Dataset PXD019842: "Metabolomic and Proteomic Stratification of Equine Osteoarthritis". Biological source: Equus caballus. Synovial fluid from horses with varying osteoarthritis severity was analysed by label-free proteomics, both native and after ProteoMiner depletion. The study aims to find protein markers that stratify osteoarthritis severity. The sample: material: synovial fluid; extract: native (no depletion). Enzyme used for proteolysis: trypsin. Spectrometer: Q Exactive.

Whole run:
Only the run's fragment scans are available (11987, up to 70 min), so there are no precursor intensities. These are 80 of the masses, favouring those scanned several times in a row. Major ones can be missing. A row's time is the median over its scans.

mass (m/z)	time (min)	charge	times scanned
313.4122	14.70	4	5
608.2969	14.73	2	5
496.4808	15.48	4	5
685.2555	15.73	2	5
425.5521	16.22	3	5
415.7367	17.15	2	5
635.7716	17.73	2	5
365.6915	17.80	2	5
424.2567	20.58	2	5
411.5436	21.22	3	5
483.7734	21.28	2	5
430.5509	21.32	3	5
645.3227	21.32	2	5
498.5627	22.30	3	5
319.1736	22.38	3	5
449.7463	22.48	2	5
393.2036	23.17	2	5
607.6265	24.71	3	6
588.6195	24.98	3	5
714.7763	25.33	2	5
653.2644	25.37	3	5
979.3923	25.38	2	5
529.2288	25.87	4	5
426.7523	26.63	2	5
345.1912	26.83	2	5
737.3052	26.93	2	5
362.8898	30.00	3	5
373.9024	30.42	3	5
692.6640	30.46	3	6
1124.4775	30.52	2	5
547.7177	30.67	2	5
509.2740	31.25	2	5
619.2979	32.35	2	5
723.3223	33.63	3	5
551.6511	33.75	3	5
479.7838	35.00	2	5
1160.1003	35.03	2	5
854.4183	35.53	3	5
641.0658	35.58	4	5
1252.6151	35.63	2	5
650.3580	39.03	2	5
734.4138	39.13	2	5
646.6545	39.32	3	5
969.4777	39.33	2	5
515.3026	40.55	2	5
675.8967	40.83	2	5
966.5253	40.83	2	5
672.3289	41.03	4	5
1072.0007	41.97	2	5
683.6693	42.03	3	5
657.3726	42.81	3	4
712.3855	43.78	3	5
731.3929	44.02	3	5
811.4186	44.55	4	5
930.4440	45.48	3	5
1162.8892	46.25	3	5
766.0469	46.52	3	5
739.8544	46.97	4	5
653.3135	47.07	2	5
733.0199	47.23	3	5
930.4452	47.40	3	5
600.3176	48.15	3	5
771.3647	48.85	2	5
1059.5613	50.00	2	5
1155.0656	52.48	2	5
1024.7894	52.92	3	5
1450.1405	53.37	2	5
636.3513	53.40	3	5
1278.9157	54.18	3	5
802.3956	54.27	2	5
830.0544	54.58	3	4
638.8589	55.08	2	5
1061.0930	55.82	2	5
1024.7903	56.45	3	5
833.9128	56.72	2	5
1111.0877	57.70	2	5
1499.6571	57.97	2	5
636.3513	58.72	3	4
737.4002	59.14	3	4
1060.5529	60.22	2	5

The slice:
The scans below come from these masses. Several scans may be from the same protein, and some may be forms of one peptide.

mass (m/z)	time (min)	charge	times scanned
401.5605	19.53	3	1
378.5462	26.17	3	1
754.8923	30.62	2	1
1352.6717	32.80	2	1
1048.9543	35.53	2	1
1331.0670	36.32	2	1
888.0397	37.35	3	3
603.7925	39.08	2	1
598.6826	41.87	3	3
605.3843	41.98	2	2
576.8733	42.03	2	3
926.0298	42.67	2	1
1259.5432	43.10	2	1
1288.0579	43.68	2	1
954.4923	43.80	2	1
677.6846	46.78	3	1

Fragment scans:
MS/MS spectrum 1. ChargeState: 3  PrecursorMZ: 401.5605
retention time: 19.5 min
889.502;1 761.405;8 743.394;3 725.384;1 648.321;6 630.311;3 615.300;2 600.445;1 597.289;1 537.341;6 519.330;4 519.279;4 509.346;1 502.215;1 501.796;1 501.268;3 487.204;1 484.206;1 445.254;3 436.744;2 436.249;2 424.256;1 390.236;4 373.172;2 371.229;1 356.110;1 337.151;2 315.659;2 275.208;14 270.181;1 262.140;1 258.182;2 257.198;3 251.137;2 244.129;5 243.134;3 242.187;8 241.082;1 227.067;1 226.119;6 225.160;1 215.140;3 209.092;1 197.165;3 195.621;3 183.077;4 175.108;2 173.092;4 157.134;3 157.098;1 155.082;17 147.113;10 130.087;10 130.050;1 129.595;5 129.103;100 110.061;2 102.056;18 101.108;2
Interpretation: EALKLEEDKK - secure
Annotated peaks:
y1 147.113
y2 275.208
y3 390.236
y3²⁺ 195.621
y4 519.279
y5 648.321
y6 761.405
y7 889.502
y7²⁺ 445.254
y8²⁺ 501.796
y1-H2O 129.103
y1-NH3 130.087
y2-H2O 257.198
y2-NH3 258.182
y2-NH3²⁺ 129.595
y4-H2O 501.268
y4-H2O²⁺ 251.137
y5-H2O 630.311
y5-H2O²⁺ 315.659
y6-H2O 743.394
y7-H2O²⁺ 436.249
y7-NH3²⁺ 436.744
b2-H2O 183.077
b4-H2O 424.256
b5-H2O 537.341
a1 102.056
a2 173.092
int KLE 371.229
int EDK 373.172
int LEED 487.204
int EEDK 502.215
immonium K 101.108

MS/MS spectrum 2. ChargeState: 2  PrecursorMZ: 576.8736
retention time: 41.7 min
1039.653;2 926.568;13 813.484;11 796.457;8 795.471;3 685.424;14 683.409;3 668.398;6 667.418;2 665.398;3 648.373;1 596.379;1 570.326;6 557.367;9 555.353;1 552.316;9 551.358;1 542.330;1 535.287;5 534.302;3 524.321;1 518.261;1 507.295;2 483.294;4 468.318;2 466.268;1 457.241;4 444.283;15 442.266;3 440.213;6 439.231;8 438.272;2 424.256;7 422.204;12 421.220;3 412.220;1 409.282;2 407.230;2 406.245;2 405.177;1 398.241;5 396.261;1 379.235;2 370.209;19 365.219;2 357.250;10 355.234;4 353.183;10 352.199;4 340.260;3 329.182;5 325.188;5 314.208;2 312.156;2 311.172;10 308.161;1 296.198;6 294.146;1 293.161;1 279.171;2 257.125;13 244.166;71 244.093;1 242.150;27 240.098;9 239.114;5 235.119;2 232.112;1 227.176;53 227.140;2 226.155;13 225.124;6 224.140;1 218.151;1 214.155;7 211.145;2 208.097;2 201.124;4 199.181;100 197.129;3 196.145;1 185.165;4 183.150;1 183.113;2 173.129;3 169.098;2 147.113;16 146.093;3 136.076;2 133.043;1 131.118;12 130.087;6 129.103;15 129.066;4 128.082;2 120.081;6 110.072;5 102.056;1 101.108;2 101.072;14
Interpretation: LLLQQISLPK - secure
Annotated peaks:
y1 147.113
y2 244.166
y3 357.250
y4 444.283
y5 557.367
y6 685.424
y7 813.484
y8 926.568
y9 1039.653
b2 227.176
b3 340.260
b4 468.318
b5 596.379
y1-H2O 129.103
y1-NH3 130.087
y2-H2O 226.155
y2-NH3 227.140
y6-H2O 667.418
y6-NH3 668.398
y7-H2O 795.471
y7-NH3 796.457
y7-H2O²⁺ 398.241
a2 199.181
int IS-CO 173.129
int IS-H2O 183.113
int LP-CO 183.150
int IS 201.124
int LP 211.145
int LQ-CO 214.155
int LQ 242.150
int QQ 257.125
int ISL-H2O 296.198
int QIS-H2O 311.172
int ISL 314.208
int QIS 329.182
int LLQ 355.234
int LQQ 370.209
int QISL 442.266
int QQIS 457.241
int LLQQ 483.294
immonium Q 101.072
immonium K 101.108

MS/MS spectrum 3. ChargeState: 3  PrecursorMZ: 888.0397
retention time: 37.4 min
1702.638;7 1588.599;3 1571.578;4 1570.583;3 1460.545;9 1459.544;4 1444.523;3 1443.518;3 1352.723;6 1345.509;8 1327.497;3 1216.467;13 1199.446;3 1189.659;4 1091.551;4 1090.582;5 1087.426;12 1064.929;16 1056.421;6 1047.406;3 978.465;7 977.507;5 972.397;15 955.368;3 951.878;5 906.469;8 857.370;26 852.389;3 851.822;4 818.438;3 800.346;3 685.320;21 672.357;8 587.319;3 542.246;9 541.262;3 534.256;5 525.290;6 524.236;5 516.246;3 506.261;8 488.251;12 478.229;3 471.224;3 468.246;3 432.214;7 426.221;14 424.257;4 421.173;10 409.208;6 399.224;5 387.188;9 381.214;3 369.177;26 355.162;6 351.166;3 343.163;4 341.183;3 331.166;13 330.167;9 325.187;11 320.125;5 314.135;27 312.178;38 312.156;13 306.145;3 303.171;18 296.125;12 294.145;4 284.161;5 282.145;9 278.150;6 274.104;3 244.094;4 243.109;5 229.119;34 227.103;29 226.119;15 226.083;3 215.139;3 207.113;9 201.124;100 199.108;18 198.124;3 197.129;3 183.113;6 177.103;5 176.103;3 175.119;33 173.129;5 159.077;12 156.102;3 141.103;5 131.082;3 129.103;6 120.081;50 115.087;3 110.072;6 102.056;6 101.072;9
Interpretation: DLTGFPESLNQN(deam)EEDDGDC(cam)VNHR - favoured; alternatively DLTGFPESLNQ(deam)NEEDDGDC(cam)VNHR - outside chance; alternatively DLTGFPESLN(deam)QNEEDDGDC(cam)VNHR - outside chance
The peaks do not settle the modification site.
Annotated peaks, taking the likeliest candidate:
y1 175.119
y2 312.178
y3 426.221
y4 525.290
y5 685.320
y5²⁺ 343.163
y6 800.346
y7 857.370
y8 972.397
y9 1087.426
y10 1216.467
y11 1345.509
y12 1460.545
y13 1588.599
y14 1702.638
y14²⁺ 851.822
y16²⁺ 951.878
y18²⁺ 1064.929
b2 229.119
b3 330.167
b4 387.188
b5 534.256
y8-NH3 955.368
y10-NH3 1199.446
y11-H2O 1327.497
y12-NH3 1443.518
y13-H2O 1570.583
y13-NH3 1571.578
y18-NH3²⁺ 1056.421
b3-H2O 312.156
b4-H2O 369.177
b5-H2O 516.246
a2 201.124
a5 506.261
int TG-CO 131.082
int TG 159.077
int LT-H2O 197.129
int PE-CO 199.108
int LT 215.139
int PE 227.103
int NQ 243.109
int QN(deam) 244.094
int PES-H2O 296.125
int TGF 306.145
int PES 314.135
int LNQN(deam) 471.224
int PESLN 541.262
immonium Q 101.072
immonium E 102.056
immonium H 110.072
immonium F 120.081
y12-NH3 isotope 1444.523

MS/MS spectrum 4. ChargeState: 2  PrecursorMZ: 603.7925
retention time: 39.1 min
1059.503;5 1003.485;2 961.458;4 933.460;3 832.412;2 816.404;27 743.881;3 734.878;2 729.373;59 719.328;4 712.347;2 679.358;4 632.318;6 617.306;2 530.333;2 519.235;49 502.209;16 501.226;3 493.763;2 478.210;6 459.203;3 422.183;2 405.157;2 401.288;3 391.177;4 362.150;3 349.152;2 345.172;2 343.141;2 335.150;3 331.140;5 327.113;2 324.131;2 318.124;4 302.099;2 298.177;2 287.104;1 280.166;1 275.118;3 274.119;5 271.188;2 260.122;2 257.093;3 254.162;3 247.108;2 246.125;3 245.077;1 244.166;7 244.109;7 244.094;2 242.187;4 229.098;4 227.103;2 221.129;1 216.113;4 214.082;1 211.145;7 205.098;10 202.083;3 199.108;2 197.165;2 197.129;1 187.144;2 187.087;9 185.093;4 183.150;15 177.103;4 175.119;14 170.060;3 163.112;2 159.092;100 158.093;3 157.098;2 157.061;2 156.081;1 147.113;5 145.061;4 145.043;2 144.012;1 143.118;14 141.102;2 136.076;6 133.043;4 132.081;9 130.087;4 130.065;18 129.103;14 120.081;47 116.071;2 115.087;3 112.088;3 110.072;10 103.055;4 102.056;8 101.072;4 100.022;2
Interpretation: FGWSPIPSC(cam)R - secure
Annotated peaks:
y1 175.119
y2 335.150
y3 422.183
y4 519.235
y5 632.318
y6 729.373
y7 816.404
y9 1059.503
b2 205.098
b3 391.177
b4 478.210
y1-NH3 158.093
y2-NH3 318.124
y3-NH3 405.157
y4-H2O 501.226
y4-NH3 502.209
y6-NH3 712.347
b2-H2O 187.087
a2 177.103
int SP-CO 157.098
int PI-CO 183.150
int SP 185.093
int PI 211.145
int GW-CO 216.113
int GW 244.109
int WS-CO 246.125
int WS 274.119
int SPI-H2O 280.166
int SPI 298.177
int GWS 331.140
immonium R-NH3 112.088
immonium F 120.081
immonium C(cam) 133.043
immonium W 159.092

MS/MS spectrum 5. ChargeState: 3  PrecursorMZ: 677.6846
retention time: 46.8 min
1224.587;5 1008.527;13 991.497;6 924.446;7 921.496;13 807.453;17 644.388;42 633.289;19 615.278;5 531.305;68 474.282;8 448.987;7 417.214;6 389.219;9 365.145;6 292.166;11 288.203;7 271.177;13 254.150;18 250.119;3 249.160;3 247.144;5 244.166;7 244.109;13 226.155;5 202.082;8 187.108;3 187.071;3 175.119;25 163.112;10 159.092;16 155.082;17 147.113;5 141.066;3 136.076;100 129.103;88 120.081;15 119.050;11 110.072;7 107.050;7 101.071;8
Interpretation: YKPGVYTDVSNYLGWIR - secure
Annotated peaks:
y1 175.119
y2 288.203
y3 474.282
y4 531.305
y5 644.388
y6 807.453
y7 921.496
y8 1008.527
b2 292.166
b3 389.219
b8 924.446
b11 1224.587
y2-NH3 271.177
y8-NH3 991.497
int PG 155.082
int VS 187.108
int SN 202.082
int KP 226.155
int GW 244.109
int PGV 254.150
int SNY 365.145
int PGVY 417.214
int PGVYTD 633.289
immonium Y 136.076
immonium W 159.092

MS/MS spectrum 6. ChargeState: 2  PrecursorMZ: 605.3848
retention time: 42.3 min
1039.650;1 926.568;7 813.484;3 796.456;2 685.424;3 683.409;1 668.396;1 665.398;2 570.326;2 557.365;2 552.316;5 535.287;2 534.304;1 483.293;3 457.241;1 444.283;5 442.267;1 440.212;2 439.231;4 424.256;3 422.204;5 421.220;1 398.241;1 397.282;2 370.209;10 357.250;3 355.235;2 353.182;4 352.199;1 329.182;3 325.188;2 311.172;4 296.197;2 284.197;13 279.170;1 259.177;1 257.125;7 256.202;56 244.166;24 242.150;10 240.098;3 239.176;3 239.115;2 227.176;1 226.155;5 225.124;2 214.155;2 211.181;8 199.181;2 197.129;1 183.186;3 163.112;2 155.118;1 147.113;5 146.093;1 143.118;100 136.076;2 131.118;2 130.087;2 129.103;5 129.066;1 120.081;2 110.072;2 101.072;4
Relative to scan 2, this peptide measures about 57.02 Da heavier. The peaks in common include scan 2's y2, y3, y4, y5, y6, y7, y8 and y9. Shifted by that mass: that scan's b2 to 284.197, b3 to 397.282.
Interpretation: (cam)-LLLQQISLPK - probable
Annotated peaks:
y1 147.113
y2 244.166
y3 357.250
y4 444.283
y5 557.365
y6 685.424
y7 813.484
y8 926.568
y9 1039.650
b2 284.197
b3 397.282
y1-H2O 129.103
y1-NH3 130.087
y2-H2O 226.155
y6-NH3 668.396
y7-NH3 796.456
y7-H2O²⁺ 398.241
a1 143.118
a2 256.202
int LL-CO 199.181
int LQ-CO 214.155
int LL 227.176
int LQ 242.150
int QQ 257.125
int QIS-H2O 311.172
int QIS 329.182
int LLQ 355.235
int LQQ 370.209
int QISL 442.267
int QQIS 457.241
int LLQQ 483.293
immonium Q 101.072

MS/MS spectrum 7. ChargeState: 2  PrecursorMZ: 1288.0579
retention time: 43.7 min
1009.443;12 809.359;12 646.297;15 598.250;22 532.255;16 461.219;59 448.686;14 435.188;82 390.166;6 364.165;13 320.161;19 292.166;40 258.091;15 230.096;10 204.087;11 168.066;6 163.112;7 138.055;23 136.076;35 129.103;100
Interpretation: (cam)-VYDYYETDEFAIAEYNAPC(cam)GK - uncertain
Annotated peaks:
y3 364.165
y4 461.219
y5 532.255
y6 646.297
y7 809.359
y9 1009.443
b2 320.161
b3 435.188
b4 598.250
a1 129.103
a2 292.166
int PC(cam)-CO 230.096
int PC(cam) 258.091
immonium Y 136.076

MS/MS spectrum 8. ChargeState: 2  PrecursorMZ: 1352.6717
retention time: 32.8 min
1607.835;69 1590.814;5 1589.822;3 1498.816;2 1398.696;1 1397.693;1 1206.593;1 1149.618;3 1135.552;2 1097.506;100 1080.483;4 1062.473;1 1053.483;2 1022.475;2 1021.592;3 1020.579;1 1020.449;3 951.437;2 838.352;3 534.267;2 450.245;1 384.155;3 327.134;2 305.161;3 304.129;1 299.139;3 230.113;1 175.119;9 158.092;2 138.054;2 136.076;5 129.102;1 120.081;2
Interpretation: unidentified

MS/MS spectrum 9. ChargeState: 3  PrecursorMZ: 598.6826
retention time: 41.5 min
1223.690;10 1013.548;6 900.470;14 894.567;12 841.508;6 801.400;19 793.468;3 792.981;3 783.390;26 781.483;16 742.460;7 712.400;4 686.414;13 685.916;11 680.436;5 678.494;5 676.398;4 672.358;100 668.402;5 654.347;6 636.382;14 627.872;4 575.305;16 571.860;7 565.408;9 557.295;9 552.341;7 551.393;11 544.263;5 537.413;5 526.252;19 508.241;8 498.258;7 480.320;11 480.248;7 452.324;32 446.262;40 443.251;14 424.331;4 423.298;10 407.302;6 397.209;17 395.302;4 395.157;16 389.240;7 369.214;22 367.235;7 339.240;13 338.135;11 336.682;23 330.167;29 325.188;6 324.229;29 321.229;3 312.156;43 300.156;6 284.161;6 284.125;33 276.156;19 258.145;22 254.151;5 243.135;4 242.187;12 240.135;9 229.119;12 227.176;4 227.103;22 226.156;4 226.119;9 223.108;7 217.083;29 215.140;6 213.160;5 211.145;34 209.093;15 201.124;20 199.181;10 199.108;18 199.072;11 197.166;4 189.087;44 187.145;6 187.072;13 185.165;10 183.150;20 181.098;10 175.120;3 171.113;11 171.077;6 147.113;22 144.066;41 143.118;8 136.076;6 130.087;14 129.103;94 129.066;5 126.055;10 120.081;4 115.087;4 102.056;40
Interpretation: DTIIKPLLVEPEGLEK - secure
Annotated peaks:
y1 147.113
y2 276.156
y3 389.240
y4 446.262
y5 575.305
y6 672.358
y6²⁺ 336.682
y7 801.400
y8 900.470
y9 1013.548
y11 1223.690
y12²⁺ 676.398
b2 217.083
b3 330.167
b4 443.251
b6 668.402
b7 781.483
b8 894.567
y1-H2O 129.103
y1-NH3 130.087
y2-H2O 258.145
y5-H2O 557.295
y6-H2O 654.347
y7-H2O 783.390
b2-H2O 199.072
b3-H2O 312.156
a2 189.087
int PEG 284.125
int EGL 300.156
int PLL 324.229
int IKP 339.240
int PEGL 397.209
int PLLV 423.298
int IIKP 452.324
int PEGLE 526.252
int PLLVE 552.341
immonium E 102.056

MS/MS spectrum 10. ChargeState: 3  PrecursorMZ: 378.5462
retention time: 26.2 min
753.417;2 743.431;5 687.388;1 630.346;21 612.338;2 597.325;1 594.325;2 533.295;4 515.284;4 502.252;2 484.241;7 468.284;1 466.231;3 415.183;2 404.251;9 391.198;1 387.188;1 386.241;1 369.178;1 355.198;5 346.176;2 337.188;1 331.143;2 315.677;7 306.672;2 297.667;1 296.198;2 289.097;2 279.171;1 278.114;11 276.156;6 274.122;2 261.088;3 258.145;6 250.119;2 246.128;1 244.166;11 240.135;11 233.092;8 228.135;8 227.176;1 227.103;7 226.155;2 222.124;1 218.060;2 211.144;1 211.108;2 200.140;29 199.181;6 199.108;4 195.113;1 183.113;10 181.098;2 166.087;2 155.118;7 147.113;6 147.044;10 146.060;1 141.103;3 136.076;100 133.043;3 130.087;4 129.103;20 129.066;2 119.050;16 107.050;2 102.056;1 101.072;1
Interpretation: YNILPEKEK - secure
Annotated peaks:
y1 147.113
y2 276.156
y3 404.251
y4 533.295
y5 630.346
y5²⁺ 315.677
y6 743.431
b2 278.114
b3 391.198
y1-H2O 129.103
y1-NH3 130.087
y2-H2O 258.145
y3-H2O 386.241
y4-H2O 515.284
y5-H2O 612.338
y5-H2O²⁺ 306.672
b2-NH3 261.088
a2 250.119
int PE-CO 199.108
int IL-CO 199.181
int NI-CO 200.140
int LP 211.144
int PE 227.103
int IL 227.176
int NI 228.135
int PEK-H2O 337.188
int PEK 355.198
int EKE-H2O 369.178
int EKE 387.188
int LPEK 468.284
int PEKE 484.241
immonium E 102.056
immonium Y 136.076

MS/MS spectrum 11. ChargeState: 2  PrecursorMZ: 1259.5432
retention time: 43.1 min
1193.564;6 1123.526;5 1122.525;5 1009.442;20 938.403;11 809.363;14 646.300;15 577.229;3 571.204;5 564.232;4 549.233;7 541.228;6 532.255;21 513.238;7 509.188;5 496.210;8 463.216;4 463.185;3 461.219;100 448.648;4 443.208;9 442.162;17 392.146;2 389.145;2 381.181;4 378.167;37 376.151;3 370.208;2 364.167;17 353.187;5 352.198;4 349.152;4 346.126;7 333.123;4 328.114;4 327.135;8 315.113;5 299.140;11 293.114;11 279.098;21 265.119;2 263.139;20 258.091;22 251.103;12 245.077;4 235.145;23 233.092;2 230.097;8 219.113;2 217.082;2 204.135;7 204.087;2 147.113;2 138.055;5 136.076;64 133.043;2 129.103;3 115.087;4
Interpretation: VYDYYETDEFAIAEYNAPC(cam)GK - secure
Annotated peaks:
y1 147.113
y2 204.135
y3 364.167
y4 461.219
y5 532.255
y6 646.300
y7 809.363
y8 938.403
y9 1009.442
y10 1122.525
y11 1193.564
b2 263.139
b3 378.167
b4 541.228
y1-H2O 129.103
y4-H2O 443.208
a2 235.145
a4 513.238
int TD 217.082
int FA 219.113
int PC(cam)-CO 230.097
int DE 245.077
int YD-CO 251.103
int PC(cam) 258.091
int YE-CO 265.119
int YD 279.098
int YE 293.114
int YY-CO 299.140
int PC(cam)G 315.113
int YY 327.135
int ETD-H2O 328.114
int ETD 346.126
int YNA 349.152
int DEF 392.146
int YDY 442.162
int DEFA 463.185
int YETD 509.188
int DYYE 571.204
immonium C(cam) 133.043
immonium Y 136.076
y10 isotope 1123.526

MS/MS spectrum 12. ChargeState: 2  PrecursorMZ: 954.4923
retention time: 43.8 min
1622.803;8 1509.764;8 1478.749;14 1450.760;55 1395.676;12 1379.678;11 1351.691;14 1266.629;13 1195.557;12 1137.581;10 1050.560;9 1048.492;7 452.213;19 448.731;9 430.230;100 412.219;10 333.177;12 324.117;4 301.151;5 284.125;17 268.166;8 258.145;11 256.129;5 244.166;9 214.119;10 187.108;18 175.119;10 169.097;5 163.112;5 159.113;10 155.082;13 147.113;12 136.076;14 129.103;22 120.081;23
Interpretation: unknown

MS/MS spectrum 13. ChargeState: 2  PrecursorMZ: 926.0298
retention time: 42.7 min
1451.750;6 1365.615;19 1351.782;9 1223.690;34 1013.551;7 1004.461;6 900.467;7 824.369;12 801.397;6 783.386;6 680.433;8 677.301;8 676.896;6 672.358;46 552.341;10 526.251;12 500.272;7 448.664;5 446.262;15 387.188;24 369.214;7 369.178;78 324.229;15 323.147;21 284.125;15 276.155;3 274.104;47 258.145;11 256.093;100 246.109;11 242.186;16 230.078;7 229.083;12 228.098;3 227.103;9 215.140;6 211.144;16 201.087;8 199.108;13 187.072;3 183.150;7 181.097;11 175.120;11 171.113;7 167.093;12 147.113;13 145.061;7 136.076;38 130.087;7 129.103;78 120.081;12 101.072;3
Against scan 9, the neutral mass is about 57.02 Da heavier. The peaks in common include that scan's y1, y2, y4, y6, y7, y8, y9 and y11. Moved by the same mass: scan 9's b2 to 274.104, b3 to 387.188, b4 to 500.272.
Interpretation: (cam)-DTIIKPLLVEPEGLEK - favoured; alternatively D(cam)TIIKPLLVEPEGLEK - outside chance
The peaks do not settle the modification site.
Annotated peaks, taking the likeliest candidate:
y1 147.113
y2 276.155
y4 446.262
y6 672.358
y7 801.397
y8 900.467
y9 1013.551
y11 1223.690
y12 1351.782
b2 274.104
b3 387.188
b4 500.272
y1-H2O 129.103
y1-NH3 130.087
y2-H2O 258.145
y7-H2O 783.386
b2-H2O 256.093
b3-H2O 369.178
a1 145.061
a2 246.109
int GL 171.113
int PL-CO 183.150
int EG 187.072
int EP-CO 199.108
int PL 211.144
int TI 215.140
int EP 227.103
int IK 242.186
int PEG 284.125
int PLL 324.229
int PEGLE 526.251
int PLLVE 552.341

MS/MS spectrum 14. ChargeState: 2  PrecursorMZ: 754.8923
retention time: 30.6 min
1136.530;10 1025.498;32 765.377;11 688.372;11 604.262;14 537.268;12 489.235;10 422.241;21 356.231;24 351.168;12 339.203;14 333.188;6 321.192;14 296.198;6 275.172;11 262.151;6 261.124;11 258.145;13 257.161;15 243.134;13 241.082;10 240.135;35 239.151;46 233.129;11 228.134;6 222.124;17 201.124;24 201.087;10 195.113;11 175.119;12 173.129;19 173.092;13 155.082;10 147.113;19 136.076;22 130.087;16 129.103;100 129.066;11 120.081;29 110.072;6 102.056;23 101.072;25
Interpretation: QKVQPYLDDFQK - secure
Annotated peaks:
y1 147.113
y2 275.172
y3 422.241
y4 537.268
y6 765.377
y8 1025.498
b2 257.161
b3 356.231
y1-H2O 129.103
y1-NH3 130.087
y2-NH3 258.145
y9-NH3 1136.530
b2-H2O 239.151
b2-NH3 240.135
b3-NH3 339.203
a1 101.072
int VQ 228.134
int PY-CO 233.129
int PY 261.124
int PYLD 489.235
int PYLDD 604.262
immonium F 120.081
immonium Y 136.076

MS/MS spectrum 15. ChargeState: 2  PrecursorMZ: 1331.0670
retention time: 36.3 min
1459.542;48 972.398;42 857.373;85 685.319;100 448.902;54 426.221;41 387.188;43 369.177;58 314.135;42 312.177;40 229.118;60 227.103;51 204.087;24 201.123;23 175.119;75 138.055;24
Interpretation: DLTGFPESLNQNEEDDGDC(cam)VNHR - probable
Annotated peaks:
y1 175.119
y2 312.177
y3 426.221
y5 685.319
y7 857.373
y8 972.398
y12 1459.542
b2 229.118
b4 387.188
b4-H2O 369.177
a2 201.123
int PE 227.103
int PES 314.135

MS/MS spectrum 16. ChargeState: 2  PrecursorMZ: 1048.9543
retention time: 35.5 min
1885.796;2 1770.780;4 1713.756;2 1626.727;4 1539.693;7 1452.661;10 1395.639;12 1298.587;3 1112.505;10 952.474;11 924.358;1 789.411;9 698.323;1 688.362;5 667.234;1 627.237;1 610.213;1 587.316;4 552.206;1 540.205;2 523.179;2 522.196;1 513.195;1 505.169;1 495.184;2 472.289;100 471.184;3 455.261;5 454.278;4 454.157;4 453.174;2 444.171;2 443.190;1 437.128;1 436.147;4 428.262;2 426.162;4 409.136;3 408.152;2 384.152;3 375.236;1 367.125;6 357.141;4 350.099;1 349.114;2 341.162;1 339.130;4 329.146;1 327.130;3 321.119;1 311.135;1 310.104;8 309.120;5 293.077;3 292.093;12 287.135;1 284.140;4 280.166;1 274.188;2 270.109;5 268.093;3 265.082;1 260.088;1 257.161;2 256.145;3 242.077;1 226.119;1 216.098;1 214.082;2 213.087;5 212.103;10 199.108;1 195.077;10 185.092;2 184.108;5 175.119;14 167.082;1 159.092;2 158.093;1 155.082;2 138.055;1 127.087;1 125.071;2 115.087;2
Interpretation: NPDGSSSGPWC(cam)YTTDPTVR - secure
Annotated peaks:
y1 175.119
y2 274.188
y3 375.236
y4 472.289
y5 587.316
y6 688.362
y7 789.411
y8 952.474
y9 1112.505
y10 1298.587
y11 1395.639
y11²⁺ 698.323
y12 1452.661
y13 1539.693
y14 1626.727
y15 1713.756
y16 1770.780
y17 1885.796
b2 212.103
b3 327.130
b4 384.152
b5 471.184
y1-NH3 158.093
y2-NH3 257.161
y4-H2O 454.278
y4-NH3 455.261
b2-NH3 195.077
b3-H2O 309.120
b3-NH3 310.104
b4-NH3 367.125
b5-H2O 453.174
b5-NH3 454.157
b6-H2O 540.205
b7-H2O 627.237
a2 184.108
a5 443.190
int GP-CO 127.087
int GP 155.082
int PD-CO 185.092
int PT 199.108
int PD 213.087
int DGS-H2O 242.077
int PW-CO 256.145
int DGS 260.088
int PDG 270.109
int PW 284.140
int SSGP 329.146
int GPW 341.162
int PDGS 357.141
int PWC(cam) 444.171
immonium W 159.092

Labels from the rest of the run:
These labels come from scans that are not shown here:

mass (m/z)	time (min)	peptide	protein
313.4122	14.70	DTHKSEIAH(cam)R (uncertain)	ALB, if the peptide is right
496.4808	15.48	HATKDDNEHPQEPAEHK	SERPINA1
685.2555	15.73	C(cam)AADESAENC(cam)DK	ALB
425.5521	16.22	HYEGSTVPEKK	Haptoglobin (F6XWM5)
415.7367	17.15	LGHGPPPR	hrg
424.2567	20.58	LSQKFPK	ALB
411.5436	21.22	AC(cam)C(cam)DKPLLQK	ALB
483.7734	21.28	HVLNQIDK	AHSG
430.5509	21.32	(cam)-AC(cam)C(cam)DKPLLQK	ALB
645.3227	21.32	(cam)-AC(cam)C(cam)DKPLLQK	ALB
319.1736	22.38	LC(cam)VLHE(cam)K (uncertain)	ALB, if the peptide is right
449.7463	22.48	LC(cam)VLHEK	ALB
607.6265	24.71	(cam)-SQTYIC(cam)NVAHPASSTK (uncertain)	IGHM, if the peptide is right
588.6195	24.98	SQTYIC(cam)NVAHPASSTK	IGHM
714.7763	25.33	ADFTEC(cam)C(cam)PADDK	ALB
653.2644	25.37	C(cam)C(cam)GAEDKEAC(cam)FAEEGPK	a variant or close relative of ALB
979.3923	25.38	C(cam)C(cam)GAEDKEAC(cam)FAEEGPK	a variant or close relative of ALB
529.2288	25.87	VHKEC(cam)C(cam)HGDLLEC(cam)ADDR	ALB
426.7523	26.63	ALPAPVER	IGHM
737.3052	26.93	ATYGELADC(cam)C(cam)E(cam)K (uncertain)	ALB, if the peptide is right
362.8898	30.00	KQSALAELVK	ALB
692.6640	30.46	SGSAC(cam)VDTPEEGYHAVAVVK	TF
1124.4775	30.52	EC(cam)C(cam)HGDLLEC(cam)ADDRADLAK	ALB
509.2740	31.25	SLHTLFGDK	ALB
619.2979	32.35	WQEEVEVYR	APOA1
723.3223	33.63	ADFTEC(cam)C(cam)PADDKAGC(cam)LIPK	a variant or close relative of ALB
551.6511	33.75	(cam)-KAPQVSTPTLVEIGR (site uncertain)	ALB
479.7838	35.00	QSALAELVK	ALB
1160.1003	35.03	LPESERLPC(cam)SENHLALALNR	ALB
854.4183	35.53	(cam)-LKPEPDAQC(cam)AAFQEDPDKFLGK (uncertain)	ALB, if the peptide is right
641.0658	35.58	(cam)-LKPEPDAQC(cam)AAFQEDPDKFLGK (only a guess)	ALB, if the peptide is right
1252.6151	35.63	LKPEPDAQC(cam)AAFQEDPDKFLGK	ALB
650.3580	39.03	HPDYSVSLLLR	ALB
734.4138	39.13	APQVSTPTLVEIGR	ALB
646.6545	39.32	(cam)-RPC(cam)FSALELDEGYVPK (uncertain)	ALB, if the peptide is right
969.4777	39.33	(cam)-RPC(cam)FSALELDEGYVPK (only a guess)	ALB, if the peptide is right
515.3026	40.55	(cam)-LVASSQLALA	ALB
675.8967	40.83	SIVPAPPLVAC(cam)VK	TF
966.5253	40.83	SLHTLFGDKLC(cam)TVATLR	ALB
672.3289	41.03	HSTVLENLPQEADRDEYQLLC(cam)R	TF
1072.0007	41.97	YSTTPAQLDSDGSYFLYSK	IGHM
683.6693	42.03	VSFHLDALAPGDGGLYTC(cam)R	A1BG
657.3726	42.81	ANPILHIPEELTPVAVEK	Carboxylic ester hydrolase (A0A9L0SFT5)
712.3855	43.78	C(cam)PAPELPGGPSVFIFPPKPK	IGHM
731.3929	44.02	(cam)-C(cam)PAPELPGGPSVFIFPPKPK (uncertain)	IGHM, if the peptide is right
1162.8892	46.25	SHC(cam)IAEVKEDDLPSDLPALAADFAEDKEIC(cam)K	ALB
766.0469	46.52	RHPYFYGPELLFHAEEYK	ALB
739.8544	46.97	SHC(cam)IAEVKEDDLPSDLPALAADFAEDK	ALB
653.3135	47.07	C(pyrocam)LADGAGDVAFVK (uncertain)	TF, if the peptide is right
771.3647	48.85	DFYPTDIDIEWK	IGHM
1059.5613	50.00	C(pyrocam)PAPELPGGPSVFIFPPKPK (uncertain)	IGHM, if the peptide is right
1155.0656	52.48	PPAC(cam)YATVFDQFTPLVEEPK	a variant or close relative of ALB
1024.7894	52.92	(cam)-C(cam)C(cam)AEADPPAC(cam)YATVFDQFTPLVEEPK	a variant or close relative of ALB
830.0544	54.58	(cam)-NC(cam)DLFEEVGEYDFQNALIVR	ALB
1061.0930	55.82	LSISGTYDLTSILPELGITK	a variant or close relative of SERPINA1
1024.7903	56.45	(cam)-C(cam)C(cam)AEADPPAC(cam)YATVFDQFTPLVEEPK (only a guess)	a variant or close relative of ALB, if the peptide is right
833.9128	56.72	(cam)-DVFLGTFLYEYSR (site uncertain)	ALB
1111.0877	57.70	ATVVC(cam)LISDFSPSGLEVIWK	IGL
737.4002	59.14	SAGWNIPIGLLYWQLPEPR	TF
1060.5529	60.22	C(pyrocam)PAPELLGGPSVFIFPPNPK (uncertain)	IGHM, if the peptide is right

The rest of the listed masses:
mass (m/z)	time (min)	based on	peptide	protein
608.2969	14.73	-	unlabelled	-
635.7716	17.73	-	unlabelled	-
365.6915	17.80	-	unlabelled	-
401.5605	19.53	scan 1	EALKLEEDKK	Complement C3 (A0A9L0RG95)
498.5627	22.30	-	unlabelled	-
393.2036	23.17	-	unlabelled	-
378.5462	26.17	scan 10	YNILPEKEK	A2M
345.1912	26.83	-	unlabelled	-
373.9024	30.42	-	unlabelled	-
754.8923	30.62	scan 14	QKVQPYLDDFQK	APOA1
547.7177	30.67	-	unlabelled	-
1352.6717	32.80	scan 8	unlabelled	-
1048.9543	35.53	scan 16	NPDGSSSGPWC(cam)YTTDPTVR	Prothrombin (F7BFJ1)
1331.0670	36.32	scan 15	DLTGFPESLNQNEEDDGDC(cam)VNHR	A2M
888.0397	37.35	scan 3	DLTGFPESLNQN(deam)EEDDGDC(cam)VNHR (site uncertain)	A2M
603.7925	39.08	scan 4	FGWSPIPSC(cam)R	CFH
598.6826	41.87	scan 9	DTIIKPLLVEPEGLEK	A2M
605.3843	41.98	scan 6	(cam)-LLLQQISLPK	A2M
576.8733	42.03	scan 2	LLLQQISLPK	A2M
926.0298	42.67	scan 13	(cam)-DTIIKPLLVEPEGLEK (uncertain)	A2M, if the peptide is right
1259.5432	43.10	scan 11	VYDYYETDEFAIAEYNAPC(cam)GK	A2M
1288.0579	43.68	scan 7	(cam)-VYDYYETDEFAIAEYNAPC(cam)GK (only a guess)	A2M, if the peptide is right
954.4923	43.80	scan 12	unlabelled	-
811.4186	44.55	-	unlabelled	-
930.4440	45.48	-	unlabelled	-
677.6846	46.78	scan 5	YKPGVYTDVSNYLGWIR	F12
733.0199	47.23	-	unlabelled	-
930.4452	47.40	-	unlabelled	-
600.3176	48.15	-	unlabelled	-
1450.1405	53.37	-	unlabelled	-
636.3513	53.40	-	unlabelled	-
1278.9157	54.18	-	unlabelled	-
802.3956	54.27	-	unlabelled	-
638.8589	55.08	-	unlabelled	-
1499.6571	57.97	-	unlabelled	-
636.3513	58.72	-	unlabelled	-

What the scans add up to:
- Scans 2, 3, 6, 9, 10, 11 and 15: 5 peptides of Alpha-2-macroglobulin (A2M, F6RI47). These scans cover residues 626-648, 900-915, 1300-1309, 1332-1340 and 1451-1471 of its 1476 residues. Scans 7 and 13 may belong here too.